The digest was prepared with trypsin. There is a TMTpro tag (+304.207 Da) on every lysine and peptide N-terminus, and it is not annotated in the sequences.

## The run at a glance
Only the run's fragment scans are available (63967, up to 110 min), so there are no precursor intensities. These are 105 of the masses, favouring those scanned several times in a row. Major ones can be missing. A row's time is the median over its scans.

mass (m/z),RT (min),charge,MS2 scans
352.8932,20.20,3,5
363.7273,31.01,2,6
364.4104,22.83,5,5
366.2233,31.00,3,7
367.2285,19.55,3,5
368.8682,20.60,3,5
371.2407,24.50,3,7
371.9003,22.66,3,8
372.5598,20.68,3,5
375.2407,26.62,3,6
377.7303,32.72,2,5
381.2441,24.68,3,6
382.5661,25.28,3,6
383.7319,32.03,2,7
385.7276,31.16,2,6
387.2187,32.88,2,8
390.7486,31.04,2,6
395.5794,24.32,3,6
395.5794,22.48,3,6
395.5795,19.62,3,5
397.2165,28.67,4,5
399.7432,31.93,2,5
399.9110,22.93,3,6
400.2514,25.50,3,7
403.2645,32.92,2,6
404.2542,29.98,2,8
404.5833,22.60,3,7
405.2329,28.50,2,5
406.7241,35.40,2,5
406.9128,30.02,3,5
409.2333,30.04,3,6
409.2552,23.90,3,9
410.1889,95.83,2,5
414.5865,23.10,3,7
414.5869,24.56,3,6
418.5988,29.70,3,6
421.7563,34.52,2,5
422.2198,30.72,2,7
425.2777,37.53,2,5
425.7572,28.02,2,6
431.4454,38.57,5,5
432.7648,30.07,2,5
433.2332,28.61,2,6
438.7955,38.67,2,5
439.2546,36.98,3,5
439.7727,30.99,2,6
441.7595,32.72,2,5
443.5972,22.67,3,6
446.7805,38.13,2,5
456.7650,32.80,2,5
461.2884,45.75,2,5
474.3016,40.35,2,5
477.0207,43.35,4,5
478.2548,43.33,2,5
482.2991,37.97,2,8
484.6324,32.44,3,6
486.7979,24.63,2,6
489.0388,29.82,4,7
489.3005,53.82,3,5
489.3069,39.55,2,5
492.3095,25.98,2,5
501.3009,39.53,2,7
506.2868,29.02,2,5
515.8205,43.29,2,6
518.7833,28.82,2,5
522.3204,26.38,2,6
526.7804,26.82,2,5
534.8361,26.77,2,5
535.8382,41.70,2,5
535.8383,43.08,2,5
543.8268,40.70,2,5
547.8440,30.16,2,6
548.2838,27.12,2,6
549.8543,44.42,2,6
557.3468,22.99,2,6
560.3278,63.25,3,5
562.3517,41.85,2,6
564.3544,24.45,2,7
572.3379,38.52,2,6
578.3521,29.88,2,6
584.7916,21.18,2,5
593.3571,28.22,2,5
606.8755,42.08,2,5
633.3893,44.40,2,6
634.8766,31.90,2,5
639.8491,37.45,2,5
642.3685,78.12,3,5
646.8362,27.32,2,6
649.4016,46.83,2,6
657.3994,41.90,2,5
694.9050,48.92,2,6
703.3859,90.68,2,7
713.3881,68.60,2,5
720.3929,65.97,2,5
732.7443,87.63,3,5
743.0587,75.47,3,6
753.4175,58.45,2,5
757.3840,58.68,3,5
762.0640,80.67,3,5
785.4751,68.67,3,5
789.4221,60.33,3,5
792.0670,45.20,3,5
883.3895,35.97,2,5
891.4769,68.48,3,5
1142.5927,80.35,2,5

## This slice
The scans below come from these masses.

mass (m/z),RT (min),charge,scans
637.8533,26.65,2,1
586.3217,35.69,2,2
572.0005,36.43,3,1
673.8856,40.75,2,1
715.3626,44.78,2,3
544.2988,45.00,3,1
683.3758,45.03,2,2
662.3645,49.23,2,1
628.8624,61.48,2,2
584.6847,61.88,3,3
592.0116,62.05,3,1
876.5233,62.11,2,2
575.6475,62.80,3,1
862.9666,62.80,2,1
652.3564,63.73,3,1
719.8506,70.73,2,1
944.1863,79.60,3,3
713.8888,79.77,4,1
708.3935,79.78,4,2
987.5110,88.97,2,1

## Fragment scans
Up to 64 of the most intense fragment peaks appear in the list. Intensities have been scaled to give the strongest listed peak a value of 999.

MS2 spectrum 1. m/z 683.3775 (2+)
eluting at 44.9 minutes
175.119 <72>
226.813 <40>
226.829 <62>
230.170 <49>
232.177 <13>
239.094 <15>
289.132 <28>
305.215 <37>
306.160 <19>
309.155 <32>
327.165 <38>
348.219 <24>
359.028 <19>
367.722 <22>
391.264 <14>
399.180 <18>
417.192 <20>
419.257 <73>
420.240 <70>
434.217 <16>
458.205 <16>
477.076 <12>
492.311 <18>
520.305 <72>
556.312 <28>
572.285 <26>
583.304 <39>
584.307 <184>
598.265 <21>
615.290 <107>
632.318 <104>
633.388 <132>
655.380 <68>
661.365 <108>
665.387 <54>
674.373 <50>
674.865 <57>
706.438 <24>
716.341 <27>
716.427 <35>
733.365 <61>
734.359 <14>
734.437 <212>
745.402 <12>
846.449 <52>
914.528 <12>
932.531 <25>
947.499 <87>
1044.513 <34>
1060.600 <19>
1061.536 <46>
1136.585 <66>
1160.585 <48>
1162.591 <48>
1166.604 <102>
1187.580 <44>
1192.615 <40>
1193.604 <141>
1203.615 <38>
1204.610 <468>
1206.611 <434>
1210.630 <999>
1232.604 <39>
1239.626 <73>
Ion assignments:
175.119 y1
306.160 y2
434.217 y3
632.318 y5
733.365 y6
846.449 y7
947.499 y8
419.257 b1
520.305 b2
633.388 b3
734.437 b4
932.531 b6
1060.600 b7
289.132 y2-17
417.192 y3-17
615.290 y5-17
716.341 y6-17
716.427 b4-18
914.528 b6-18
391.264 a1
492.311 a2
706.438 a4
674.373 prec-18^2
674.865 prec-17^2
309.155 internal PTQ-18
327.165 internal PTQ
458.205 internal PTQM
305.215 intact tag
Interpretation: NTLTPTQMR
Reliability: very high

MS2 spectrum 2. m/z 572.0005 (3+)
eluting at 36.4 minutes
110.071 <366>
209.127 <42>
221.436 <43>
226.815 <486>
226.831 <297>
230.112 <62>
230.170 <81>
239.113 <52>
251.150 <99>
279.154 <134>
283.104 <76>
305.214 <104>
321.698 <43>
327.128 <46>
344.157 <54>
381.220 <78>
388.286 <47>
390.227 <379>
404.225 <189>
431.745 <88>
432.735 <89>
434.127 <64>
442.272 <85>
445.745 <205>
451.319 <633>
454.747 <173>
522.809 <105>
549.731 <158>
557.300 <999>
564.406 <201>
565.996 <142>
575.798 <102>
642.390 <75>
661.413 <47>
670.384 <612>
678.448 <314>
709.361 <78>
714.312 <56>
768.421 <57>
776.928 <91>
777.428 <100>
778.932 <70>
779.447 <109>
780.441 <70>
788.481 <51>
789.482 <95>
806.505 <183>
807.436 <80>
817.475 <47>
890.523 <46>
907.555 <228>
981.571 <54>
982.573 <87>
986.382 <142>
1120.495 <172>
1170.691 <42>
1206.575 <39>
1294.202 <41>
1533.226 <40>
Ion assignments:
451.319 y1
564.406 y2
678.448 y3
806.505 y4
907.555 y5
522.809 y6^2
442.272 b1
557.300 b2
279.154 b2^2
670.384 b3
807.436 b4
404.225 b4^2
454.747 b5^2
575.798 b7^2
661.413 y3-17
789.482 y4-17
890.523 y5-17
445.745 b5-18^2
642.390 a3
779.447 a4
565.996 prec-18^3
230.112 internal TQ
239.113 internal HT
251.150 internal LH
344.157 internal TQN
110.071 immonium H
305.214 intact tag
Interpretation: HDLHTQNIK
Reliability: very high

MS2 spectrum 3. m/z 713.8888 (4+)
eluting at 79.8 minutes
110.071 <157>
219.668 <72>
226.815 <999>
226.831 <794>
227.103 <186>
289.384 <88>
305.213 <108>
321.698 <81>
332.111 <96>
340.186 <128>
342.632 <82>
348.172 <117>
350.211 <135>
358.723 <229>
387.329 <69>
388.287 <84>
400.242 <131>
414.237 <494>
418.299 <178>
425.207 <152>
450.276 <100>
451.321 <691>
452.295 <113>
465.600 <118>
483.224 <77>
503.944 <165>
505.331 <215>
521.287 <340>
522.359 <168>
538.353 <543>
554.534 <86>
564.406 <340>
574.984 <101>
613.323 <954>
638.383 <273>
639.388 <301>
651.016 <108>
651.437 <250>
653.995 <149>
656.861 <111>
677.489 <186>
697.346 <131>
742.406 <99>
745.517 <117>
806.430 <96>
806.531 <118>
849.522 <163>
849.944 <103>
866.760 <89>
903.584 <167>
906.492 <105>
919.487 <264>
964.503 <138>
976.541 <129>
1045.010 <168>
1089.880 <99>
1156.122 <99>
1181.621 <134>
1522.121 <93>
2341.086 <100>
Ion assignments:
451.321 y1
538.353 y2
651.437 y3
656.861 y9^2
806.430 y12^2
849.944 y13^2
906.492 y14^2
418.299 b1
505.331 b2
321.698 b3^2
350.211 b4^2
414.237 b5^2
521.287 b7^2
742.406 b11^2
1045.010 b17^2
110.071 immonium H
305.213 intact tag
Interpretation: ISHGQVDLSELGPNADELLSK + a sodium ion in place of a proton (+21.982 Da) (site open)
Reliability: high

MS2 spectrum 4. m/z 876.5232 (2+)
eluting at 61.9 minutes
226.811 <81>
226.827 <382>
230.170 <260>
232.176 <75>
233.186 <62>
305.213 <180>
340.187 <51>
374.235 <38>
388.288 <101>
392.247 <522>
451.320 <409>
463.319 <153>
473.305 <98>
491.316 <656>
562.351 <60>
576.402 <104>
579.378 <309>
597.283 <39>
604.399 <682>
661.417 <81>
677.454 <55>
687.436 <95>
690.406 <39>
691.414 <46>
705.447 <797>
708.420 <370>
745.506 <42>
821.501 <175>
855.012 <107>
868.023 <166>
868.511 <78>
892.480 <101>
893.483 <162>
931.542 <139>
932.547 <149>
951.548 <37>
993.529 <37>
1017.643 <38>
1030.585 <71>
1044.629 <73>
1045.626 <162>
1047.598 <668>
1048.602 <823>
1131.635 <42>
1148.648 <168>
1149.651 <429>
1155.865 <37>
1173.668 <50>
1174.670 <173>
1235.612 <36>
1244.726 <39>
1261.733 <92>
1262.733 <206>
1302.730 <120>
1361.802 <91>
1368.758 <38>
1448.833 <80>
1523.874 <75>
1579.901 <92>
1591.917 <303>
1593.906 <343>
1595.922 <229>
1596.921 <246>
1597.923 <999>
Ion assignments:
451.320 y1
579.378 y2
708.420 y3
821.501 y4
1047.598 y6
1148.648 y7
1261.733 y8
392.247 b1
491.316 b2
604.399 b3
705.447 b4
931.542 b6
1044.629 b7
1173.668 b8
562.351 y2-17
690.406 y3-18
473.305 b2-18
687.436 b4-18
463.319 a2
576.402 a3
677.454 a4
340.187 internal PEI
597.283 internal PEIEQ
305.213 intact tag
932.547 b6 iso1
1048.602 y6 iso1
Interpretation: SVITPEIEQK
Reliability: very high

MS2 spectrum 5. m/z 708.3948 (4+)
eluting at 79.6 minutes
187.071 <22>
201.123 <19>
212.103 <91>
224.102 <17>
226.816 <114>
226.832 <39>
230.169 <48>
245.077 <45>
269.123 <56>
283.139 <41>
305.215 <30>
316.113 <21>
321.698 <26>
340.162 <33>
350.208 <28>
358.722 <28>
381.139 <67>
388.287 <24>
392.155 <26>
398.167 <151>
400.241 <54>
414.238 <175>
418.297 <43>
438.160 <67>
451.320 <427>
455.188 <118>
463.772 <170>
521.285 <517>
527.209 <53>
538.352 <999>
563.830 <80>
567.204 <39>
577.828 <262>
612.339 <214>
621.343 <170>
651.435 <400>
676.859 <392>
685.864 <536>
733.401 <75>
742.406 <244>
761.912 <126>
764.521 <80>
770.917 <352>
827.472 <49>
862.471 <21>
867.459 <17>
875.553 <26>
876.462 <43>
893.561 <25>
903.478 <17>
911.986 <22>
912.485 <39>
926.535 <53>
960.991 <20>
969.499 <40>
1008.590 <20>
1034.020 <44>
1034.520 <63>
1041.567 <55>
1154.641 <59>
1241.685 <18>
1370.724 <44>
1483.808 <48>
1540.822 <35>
Relative to scan 3, this peptide measures about 21.98 Da lighter. Shared peaks include scan 3's b3^2, b4^2, b5^2, b7^2, b11^2, y1, y2 and y3. Moved by the same mass, divided by the ion's charge: that scan's b17^2 to 1034.020.
Ion assignments:
451.320 y1
538.352 y2
651.435 y3
764.521 y4
893.561 y5
1008.590 y6
418.297 b1
321.698 b3^2
350.208 b4^2
827.472 b5
414.238 b5^2
926.535 b6
463.772 b6^2
1041.567 b7
521.285 b7^2
1154.641 b8
577.828 b8^2
1241.685 b9
621.343 b9^2
1370.724 b10
685.864 b10^2
1483.808 b11
742.406 b11^2
1540.822 b12
770.917 b12^2
876.462 b14^2
911.986 b15^2
969.499 b16^2
1034.020 b17^2
875.553 y5-18
612.339 b9-18^2
676.859 b10-18^2
733.401 b11-18^2
761.912 b12-18^2
867.459 b14-18^2
903.478 b15-17^2
960.991 b16-17^2
187.071 internal AD
201.123 internal LS
212.103 internal PN
245.077 internal DE
269.123 internal GPN
283.139 internal PNA
316.113 internal ADE
340.162 internal GPNA
398.167 internal PNAD
527.209 internal PNADE
305.215 intact tag
912.485 b15^2 iso1
1034.520 b17^2 iso1
Interpretation: ISHGQVDLSELGPNADELLSK
Reliability: high

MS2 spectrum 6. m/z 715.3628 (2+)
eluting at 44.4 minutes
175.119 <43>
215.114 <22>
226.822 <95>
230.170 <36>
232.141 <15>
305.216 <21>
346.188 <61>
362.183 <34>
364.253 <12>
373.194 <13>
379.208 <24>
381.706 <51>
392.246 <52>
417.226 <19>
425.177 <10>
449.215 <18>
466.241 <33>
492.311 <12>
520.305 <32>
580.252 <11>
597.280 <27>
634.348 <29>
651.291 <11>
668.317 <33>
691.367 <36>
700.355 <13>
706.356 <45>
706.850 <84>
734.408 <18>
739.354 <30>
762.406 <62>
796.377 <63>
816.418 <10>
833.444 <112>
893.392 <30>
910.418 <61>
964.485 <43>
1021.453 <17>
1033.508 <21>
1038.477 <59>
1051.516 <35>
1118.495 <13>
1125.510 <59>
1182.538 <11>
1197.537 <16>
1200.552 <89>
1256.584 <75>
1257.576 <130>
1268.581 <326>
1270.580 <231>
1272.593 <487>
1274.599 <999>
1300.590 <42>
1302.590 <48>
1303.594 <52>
Ion assignments:
175.119 y1
232.141 y2
379.208 y3
466.241 y4
597.280 y5
668.317 y6
739.354 y7
796.377 y8
910.418 y9
1038.477 y10
392.246 b1
520.305 b2
634.348 b3
691.367 b4
762.406 b5
833.444 b6
964.485 b7
1051.516 b8
215.114 y2-17
362.183 y3-17
449.215 y4-17
580.252 y5-17
651.291 y6-17
893.392 y9-17
1021.453 y10-17
816.418 b6-17
1033.508 b8-18
364.253 a1
492.311 a2
734.408 a5
706.356 prec-18^2
706.850 prec-17^2
305.216 intact tag
Interpretation: SQNGAAMSFGR
Reliability: very high

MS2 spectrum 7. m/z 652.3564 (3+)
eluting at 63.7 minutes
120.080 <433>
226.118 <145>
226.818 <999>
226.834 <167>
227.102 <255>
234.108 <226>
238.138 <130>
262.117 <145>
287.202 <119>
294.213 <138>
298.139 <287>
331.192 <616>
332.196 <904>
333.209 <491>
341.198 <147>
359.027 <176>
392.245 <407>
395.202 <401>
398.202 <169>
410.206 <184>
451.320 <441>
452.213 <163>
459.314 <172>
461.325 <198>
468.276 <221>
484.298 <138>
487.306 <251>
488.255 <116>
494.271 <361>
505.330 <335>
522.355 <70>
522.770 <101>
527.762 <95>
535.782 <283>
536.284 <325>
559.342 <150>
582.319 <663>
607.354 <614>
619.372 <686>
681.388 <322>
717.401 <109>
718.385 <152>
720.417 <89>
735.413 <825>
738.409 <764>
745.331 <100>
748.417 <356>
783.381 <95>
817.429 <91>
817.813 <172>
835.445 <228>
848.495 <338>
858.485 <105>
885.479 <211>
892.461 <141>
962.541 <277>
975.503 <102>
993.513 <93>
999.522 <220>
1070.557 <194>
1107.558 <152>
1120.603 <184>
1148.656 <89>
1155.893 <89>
Ion assignments:
395.202 y3
494.271 y4
607.354 y5
735.413 y6
848.495 y7
962.541 y8
1120.603 y10
392.245 b1
505.330 b2
619.372 b3
748.417 b4
835.445 b5
892.461 b6
993.513 b7
1107.558 b8
718.385 y6-17
817.429 b5-18
975.503 b7-18
720.417 a4
Interpretation: SLNESGTNIQLVGYR
Reliability: very high

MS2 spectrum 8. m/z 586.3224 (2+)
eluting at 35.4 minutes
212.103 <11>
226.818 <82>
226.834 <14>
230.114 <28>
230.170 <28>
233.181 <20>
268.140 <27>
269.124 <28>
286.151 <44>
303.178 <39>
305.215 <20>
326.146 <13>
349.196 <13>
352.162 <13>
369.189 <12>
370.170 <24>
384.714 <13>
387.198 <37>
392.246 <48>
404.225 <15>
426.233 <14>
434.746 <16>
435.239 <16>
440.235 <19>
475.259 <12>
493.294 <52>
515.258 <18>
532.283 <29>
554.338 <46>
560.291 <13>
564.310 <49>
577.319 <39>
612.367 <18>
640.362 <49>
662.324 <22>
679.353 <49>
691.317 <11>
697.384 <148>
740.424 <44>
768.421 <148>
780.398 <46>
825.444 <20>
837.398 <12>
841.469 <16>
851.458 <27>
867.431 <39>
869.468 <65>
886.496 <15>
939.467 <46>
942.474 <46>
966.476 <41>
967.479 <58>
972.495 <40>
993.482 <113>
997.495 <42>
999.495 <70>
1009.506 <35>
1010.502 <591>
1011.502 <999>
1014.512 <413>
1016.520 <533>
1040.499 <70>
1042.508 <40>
Ion assignments:
303.178 y2
404.225 y3
475.259 y4
532.283 y5
679.353 y6
780.398 y7
392.246 b1
493.294 b2
640.362 b3
697.384 b4
768.421 b5
869.468 b6
286.151 y2-17
387.198 y3-17
515.258 y5-17
662.324 y6-17
851.458 b6-18
612.367 a3
740.424 a5
841.469 a6
577.319 prec-18^2
305.215 intact tag
Interpretation: STFGATQR
Reliability: very high

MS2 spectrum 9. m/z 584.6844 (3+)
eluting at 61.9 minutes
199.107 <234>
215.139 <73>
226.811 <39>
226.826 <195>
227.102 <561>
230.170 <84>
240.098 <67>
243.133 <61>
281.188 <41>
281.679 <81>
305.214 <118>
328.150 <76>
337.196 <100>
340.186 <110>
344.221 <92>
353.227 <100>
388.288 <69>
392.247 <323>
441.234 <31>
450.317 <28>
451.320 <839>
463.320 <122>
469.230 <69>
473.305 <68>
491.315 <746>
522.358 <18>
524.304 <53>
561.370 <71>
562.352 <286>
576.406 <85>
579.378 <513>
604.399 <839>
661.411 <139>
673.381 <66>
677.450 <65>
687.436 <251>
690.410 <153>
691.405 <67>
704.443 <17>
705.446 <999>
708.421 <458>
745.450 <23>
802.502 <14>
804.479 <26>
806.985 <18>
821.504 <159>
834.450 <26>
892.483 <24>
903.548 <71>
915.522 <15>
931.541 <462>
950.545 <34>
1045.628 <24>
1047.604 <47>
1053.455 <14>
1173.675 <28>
The same neutral mass as scan 4, in a different charge state and at about the same time. Recurring here: scan 4's b4, b6, b8, y1, y2, y3, y4 and y6.
Ion assignments:
451.320 y1
579.378 y2
708.421 y3
821.504 y4
950.545 y5
1047.604 y6
524.304 y6^2
392.247 b1
491.315 b2
604.399 b3
705.446 b4
802.502 b5
931.541 b6
1173.675 b8
561.370 y2-18
562.352 y2-17
281.679 y2-17^2
690.410 y3-18
804.479 y4-17
473.305 b2-18
687.436 b4-18
463.320 a2
576.406 a3
677.450 a4
903.548 a6
199.107 internal TP
215.139 internal IT
227.102 internal PE
243.133 internal EI
328.150 internal TPE
340.186 internal PEI
441.234 internal ITPE
469.230 internal PEIE
305.214 intact tag
Interpretation: SVITPEIEQK
Reliability: very high

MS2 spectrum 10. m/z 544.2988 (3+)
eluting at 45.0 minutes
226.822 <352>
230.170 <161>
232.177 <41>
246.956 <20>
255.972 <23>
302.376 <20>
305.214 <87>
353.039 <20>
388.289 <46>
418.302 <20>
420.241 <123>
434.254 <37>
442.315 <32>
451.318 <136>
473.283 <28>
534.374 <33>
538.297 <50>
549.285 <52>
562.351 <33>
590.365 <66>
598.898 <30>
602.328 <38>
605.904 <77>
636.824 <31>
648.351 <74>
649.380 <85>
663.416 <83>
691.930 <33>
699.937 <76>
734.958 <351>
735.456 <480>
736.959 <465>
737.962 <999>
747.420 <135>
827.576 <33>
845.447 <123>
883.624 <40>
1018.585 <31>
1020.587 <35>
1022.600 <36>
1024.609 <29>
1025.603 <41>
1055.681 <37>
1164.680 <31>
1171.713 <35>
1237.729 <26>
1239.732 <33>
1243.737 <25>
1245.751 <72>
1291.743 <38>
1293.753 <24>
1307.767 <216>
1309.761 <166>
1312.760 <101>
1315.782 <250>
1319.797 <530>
Ion assignments:
473.283 y4
602.328 y5
845.447 y8
418.302 b1
562.351 b3
649.380 b4
636.824 b10^2
538.297 prec-18^3
305.214 intact tag
Interpretation: LGSSHSGVENALR
Reliability: high

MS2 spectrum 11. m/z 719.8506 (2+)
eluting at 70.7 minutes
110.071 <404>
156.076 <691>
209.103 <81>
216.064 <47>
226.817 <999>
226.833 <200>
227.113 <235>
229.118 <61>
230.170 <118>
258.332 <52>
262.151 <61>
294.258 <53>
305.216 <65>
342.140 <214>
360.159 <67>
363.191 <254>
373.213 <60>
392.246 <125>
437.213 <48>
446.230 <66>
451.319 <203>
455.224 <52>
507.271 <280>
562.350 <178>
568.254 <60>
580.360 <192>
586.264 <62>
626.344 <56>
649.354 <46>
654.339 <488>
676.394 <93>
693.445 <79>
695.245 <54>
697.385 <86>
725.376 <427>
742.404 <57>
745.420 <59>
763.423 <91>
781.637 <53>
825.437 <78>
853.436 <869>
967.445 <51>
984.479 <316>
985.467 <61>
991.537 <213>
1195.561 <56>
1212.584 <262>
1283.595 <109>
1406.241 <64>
Ion assignments:
156.076 y1
227.113 y2
342.140 y3
455.224 y4
586.264 y5
392.246 b1
507.271 b2
654.339 b3
725.376 b4
853.436 b5
984.479 b6
1212.584 b8
209.103 y2-18
437.213 y4-18
568.254 y5-18
967.445 b6-17
1195.561 b8-17
626.344 a3
697.385 a4
825.437 a5
229.118 internal LD
360.159 internal MLD
110.071 immonium H
305.216 intact tag
Interpretation: SDFAQMLDAH
Reliability: very high

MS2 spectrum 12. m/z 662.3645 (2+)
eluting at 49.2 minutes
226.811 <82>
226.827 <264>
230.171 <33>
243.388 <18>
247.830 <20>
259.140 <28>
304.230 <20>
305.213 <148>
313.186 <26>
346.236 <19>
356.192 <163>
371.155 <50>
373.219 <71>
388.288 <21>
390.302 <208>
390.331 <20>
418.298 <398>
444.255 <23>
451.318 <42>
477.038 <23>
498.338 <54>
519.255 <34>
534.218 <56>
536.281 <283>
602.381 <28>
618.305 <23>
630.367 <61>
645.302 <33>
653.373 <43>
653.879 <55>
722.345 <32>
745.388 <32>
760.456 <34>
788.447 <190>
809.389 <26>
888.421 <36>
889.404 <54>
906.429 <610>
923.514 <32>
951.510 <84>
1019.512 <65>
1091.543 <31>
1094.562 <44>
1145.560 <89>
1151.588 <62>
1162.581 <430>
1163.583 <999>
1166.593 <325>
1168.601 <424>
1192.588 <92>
Ion assignments:
373.219 y3
536.281 y4
722.345 y6
906.429 y8
418.298 b1
602.381 b3
788.447 b5
951.510 b6
259.140 y2-17
356.192 y3-17
519.255 y4-17
888.421 y8-18
889.404 y8-17
390.302 a1
760.456 a5
923.514 a6
371.155 internal PSGE
534.218 internal PSGEY
305.213 intact tag
Interpretation: LPSGEYPTR
Reliability: very high

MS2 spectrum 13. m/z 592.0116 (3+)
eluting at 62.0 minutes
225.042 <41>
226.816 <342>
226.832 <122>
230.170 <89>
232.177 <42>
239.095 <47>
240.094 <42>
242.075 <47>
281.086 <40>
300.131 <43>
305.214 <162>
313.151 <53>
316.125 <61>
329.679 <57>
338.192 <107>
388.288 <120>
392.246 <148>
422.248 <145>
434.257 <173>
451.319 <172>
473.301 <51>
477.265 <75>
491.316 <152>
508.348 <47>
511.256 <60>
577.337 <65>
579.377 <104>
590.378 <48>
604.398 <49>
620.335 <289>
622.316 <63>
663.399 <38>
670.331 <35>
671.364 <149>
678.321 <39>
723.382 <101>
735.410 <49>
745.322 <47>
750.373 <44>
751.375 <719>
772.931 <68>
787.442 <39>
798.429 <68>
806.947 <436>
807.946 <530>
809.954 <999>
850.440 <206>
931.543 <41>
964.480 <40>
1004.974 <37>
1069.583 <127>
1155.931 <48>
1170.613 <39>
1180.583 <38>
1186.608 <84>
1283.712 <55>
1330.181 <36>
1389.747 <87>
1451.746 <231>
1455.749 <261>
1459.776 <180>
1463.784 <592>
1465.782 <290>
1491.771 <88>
Ion assignments:
451.319 y1
579.377 y2
422.248 y4^2
1069.583 y6
1283.712 y8
392.246 b1
491.316 b2
604.398 b3
931.543 b6
473.301 b2-18
305.214 intact tag
Interpretation: SVITPEIEQK + a sodium ion in place of a proton (+21.982 Da) (site open)
Reliability: low

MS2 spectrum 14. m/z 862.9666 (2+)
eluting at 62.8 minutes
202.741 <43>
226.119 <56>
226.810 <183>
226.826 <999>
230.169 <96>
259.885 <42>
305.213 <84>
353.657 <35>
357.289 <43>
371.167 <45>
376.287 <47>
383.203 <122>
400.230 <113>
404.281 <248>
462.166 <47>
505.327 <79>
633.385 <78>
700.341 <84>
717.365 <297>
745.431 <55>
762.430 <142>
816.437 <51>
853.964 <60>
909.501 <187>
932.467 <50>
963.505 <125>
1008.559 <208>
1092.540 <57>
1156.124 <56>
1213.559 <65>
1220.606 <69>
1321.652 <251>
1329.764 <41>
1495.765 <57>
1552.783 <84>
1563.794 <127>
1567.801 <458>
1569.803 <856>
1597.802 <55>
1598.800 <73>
Ion assignments:
400.230 y3
717.365 y6
816.437 y7
963.505 y8
1092.540 y9
1220.606 y10
1321.652 y11
404.281 b1
505.327 b2
633.385 b3
762.430 b4
909.501 b5
1008.559 b6
383.203 y3-17
700.341 y6-17
376.287 a1
853.964 prec-18^2
305.213 intact tag
Interpretation: VTQEFVPGYPQR
Reliability: very high

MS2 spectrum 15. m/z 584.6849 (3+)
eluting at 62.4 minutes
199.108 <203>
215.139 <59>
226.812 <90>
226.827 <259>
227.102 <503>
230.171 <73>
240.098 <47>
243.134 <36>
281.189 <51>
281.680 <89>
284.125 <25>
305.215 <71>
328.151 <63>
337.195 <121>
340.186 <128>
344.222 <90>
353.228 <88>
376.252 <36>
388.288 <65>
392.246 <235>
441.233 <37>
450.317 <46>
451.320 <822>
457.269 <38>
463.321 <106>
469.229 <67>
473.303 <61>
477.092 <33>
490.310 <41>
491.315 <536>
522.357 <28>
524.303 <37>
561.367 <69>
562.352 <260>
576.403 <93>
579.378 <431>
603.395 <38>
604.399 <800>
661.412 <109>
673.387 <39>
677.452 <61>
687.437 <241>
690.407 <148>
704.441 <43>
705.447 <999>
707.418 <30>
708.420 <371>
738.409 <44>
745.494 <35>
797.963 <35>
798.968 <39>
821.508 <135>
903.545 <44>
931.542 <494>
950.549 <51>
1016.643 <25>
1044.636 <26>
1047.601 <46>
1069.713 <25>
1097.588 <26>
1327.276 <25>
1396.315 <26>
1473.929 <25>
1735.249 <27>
Same neutral mass as scan 4, at another charge. The peaks in common include that scan's b3, b4, b6, y1, y2, y3, y4 and y6.
Ion assignments:
451.320 y1
579.378 y2
708.420 y3
821.508 y4
950.549 y5
1047.601 y6
524.303 y6^2
392.246 b1
491.315 b2
604.399 b3
705.447 b4
931.542 b6
561.367 y2-18
562.352 y2-17
281.680 y2-17^2
690.407 y3-18
473.303 b2-18
687.437 b4-18
463.321 a2
576.403 a3
677.452 a4
903.545 a6
199.108 internal TP
215.139 internal IT
227.102 internal PE
243.134 internal EI
328.151 internal TPE
340.186 internal PEI
441.233 internal ITPE
469.229 internal PEIE
305.215 intact tag
Interpretation: SVITPEIEQK
Reliability: very high

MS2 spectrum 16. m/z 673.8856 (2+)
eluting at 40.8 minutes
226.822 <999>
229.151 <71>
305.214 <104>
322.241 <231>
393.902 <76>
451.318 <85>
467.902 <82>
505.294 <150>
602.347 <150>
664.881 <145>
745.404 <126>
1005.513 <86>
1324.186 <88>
Ion assignments: no assignments
Interpretation: none found

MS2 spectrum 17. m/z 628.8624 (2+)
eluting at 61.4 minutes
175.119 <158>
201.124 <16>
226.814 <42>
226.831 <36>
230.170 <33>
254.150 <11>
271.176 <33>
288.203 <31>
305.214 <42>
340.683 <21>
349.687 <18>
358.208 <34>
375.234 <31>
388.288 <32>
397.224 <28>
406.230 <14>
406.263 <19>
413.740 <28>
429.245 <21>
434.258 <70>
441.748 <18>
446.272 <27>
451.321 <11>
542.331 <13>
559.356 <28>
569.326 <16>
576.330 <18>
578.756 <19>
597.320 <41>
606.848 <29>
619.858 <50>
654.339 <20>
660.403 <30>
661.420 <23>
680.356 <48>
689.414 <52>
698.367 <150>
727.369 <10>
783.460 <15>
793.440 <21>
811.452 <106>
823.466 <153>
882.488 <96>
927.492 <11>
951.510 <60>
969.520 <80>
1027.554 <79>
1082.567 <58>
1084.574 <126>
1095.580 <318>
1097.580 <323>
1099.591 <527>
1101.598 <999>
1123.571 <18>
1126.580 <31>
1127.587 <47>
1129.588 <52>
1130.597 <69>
Ion assignments:
175.119 y1
288.203 y2
375.234 y3
446.272 y4
559.356 y5
660.403 y6
823.466 y7
434.258 b1
597.320 b2
698.367 b3
811.452 b4
882.488 b5
969.520 b6
271.176 y2-17
358.208 y3-17
429.245 y4-17
542.331 y5-17
680.356 b3-18
793.440 b4-18
951.510 b6-18
406.263 a1
569.326 a2
783.460 a4
619.858 prec-18^2
305.214 intact tag
Interpretation: EYTLASLR
Reliability: very high

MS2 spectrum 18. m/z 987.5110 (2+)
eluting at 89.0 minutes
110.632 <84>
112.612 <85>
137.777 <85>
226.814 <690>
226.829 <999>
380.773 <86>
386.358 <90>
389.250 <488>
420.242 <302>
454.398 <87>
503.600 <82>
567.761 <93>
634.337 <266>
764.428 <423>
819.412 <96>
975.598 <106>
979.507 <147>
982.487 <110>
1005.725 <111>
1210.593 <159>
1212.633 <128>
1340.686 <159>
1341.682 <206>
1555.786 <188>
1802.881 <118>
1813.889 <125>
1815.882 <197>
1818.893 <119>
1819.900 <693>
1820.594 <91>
Ion assignments:
389.250 y3
764.428 y6
1212.633 y10
1340.686 y11
420.242 b1
634.337 b3
819.412 b5
982.487 b6
1210.593 b8
1341.682 y11 iso1
Interpretation: DVDQGYLDFLDTLR
Reliability: very high

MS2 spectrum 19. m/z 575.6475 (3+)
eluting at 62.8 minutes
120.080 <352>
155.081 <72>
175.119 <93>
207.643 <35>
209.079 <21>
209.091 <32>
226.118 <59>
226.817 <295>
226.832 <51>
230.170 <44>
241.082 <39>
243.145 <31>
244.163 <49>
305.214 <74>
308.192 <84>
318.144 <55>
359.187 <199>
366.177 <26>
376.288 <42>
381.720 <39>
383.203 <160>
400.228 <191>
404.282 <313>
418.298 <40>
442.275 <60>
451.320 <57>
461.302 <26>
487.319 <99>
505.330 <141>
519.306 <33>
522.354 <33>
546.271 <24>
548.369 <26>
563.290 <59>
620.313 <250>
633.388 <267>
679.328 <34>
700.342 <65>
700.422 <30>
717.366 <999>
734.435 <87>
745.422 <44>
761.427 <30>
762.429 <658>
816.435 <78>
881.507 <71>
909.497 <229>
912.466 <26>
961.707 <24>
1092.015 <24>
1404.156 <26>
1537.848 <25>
Same neutral mass as scan 14, in a different charge state and at about the same time. The peaks in common include scan 14's b1, b2, b3, b4, b5, y3, y6 and y7.
Ion assignments:
175.119 y1
400.228 y3
563.290 y4
620.313 y5
717.366 y6
359.187 y6^2
816.435 y7
404.282 b1
505.330 b2
633.388 b3
762.429 b4
909.497 b5
383.203 y3-17
546.271 y4-17
700.342 y6-17
487.319 b2-18
376.288 a1
734.435 a4
881.507 a5
155.081 internal PG
226.118 internal PQ
318.144 internal PGY
120.080 immonium F
305.214 intact tag
Interpretation: VTQEFVPGYPQR
Reliability: very high

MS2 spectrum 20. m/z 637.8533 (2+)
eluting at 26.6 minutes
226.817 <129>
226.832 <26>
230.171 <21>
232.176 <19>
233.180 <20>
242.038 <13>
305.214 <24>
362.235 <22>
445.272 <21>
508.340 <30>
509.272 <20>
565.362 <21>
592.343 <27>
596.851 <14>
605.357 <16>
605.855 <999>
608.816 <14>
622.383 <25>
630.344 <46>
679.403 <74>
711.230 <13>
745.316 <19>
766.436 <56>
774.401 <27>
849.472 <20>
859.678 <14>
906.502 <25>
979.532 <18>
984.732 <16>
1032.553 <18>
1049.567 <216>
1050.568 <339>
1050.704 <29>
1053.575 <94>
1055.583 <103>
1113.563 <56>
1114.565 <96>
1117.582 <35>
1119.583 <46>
Ion assignments:
508.340 y2
565.362 y3
622.383 y4
679.403 y5
766.436 y6
362.235 b1
509.272 b2
605.357 y4-17
849.472 y7-64
445.272 b2-64
605.855 prec-64^2
305.214 intact tag
Interpretation: GM[Oxidation]SGGGGK
Reliability: high

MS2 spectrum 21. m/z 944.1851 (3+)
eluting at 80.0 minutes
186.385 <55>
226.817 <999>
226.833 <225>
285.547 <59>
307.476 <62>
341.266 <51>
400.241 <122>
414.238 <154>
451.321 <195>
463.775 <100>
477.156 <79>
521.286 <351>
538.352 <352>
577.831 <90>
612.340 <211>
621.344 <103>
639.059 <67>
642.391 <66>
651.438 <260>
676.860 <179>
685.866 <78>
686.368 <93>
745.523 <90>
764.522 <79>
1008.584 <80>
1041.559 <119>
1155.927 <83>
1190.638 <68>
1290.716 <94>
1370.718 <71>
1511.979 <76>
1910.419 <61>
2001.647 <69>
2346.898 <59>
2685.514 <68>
Same neutral mass as scan 5, in a different charge state and at about the same time. Shared peaks include scan 5's b9^2, b10, b10^2, y1, y2, y3, y4 and y6.
Ion assignments:
451.321 y1
538.352 y2
651.438 y3
764.522 y4
1008.584 y6
1290.716 y9
642.391 b3
414.238 b5^2
463.775 b6^2
1041.559 b7
521.286 b7^2
577.831 b8^2
621.344 b9^2
1370.718 b10
685.866 b10^2
1190.638 b20^2
612.340 b9-18^2
676.860 b10-18^2
686.368 b10^2 iso1
Interpretation: ISHGQVDLSELGPNADELLSK
Reliability: very high

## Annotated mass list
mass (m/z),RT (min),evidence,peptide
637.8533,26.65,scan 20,GM[Oxidation]SGGGGK
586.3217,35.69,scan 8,STFGATQR
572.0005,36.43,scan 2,HDLHTQNIK
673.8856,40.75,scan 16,unassigned
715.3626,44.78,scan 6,SQNGAAMSFGR
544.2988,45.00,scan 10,LGSSHSGVENALR
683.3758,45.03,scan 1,NTLTPTQMR
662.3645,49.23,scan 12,LPSGEYPTR
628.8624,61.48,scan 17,EYTLASLR
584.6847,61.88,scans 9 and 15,SVITPEIEQK
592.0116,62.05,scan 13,"SVITPEIEQK plus a sodium ion in place of a proton (+21.982 Da), site not determined (only a guess)"
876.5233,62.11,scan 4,SVITPEIEQK
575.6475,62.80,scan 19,VTQEFVPGYPQR
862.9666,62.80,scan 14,VTQEFVPGYPQR
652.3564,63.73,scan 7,SLNESGTNIQLVGYR
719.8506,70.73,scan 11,SDFAQMLDAH
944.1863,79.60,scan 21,ISHGQVDLSELGPNADELLSK
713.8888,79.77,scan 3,ISHGQVDLSELGPNADELLSK with a sodium ion in place of a proton (+21.982 Da) (unlocalised)
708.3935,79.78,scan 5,ISHGQVDLSELGPNADELLSK
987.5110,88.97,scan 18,DVDQGYLDFLDTLR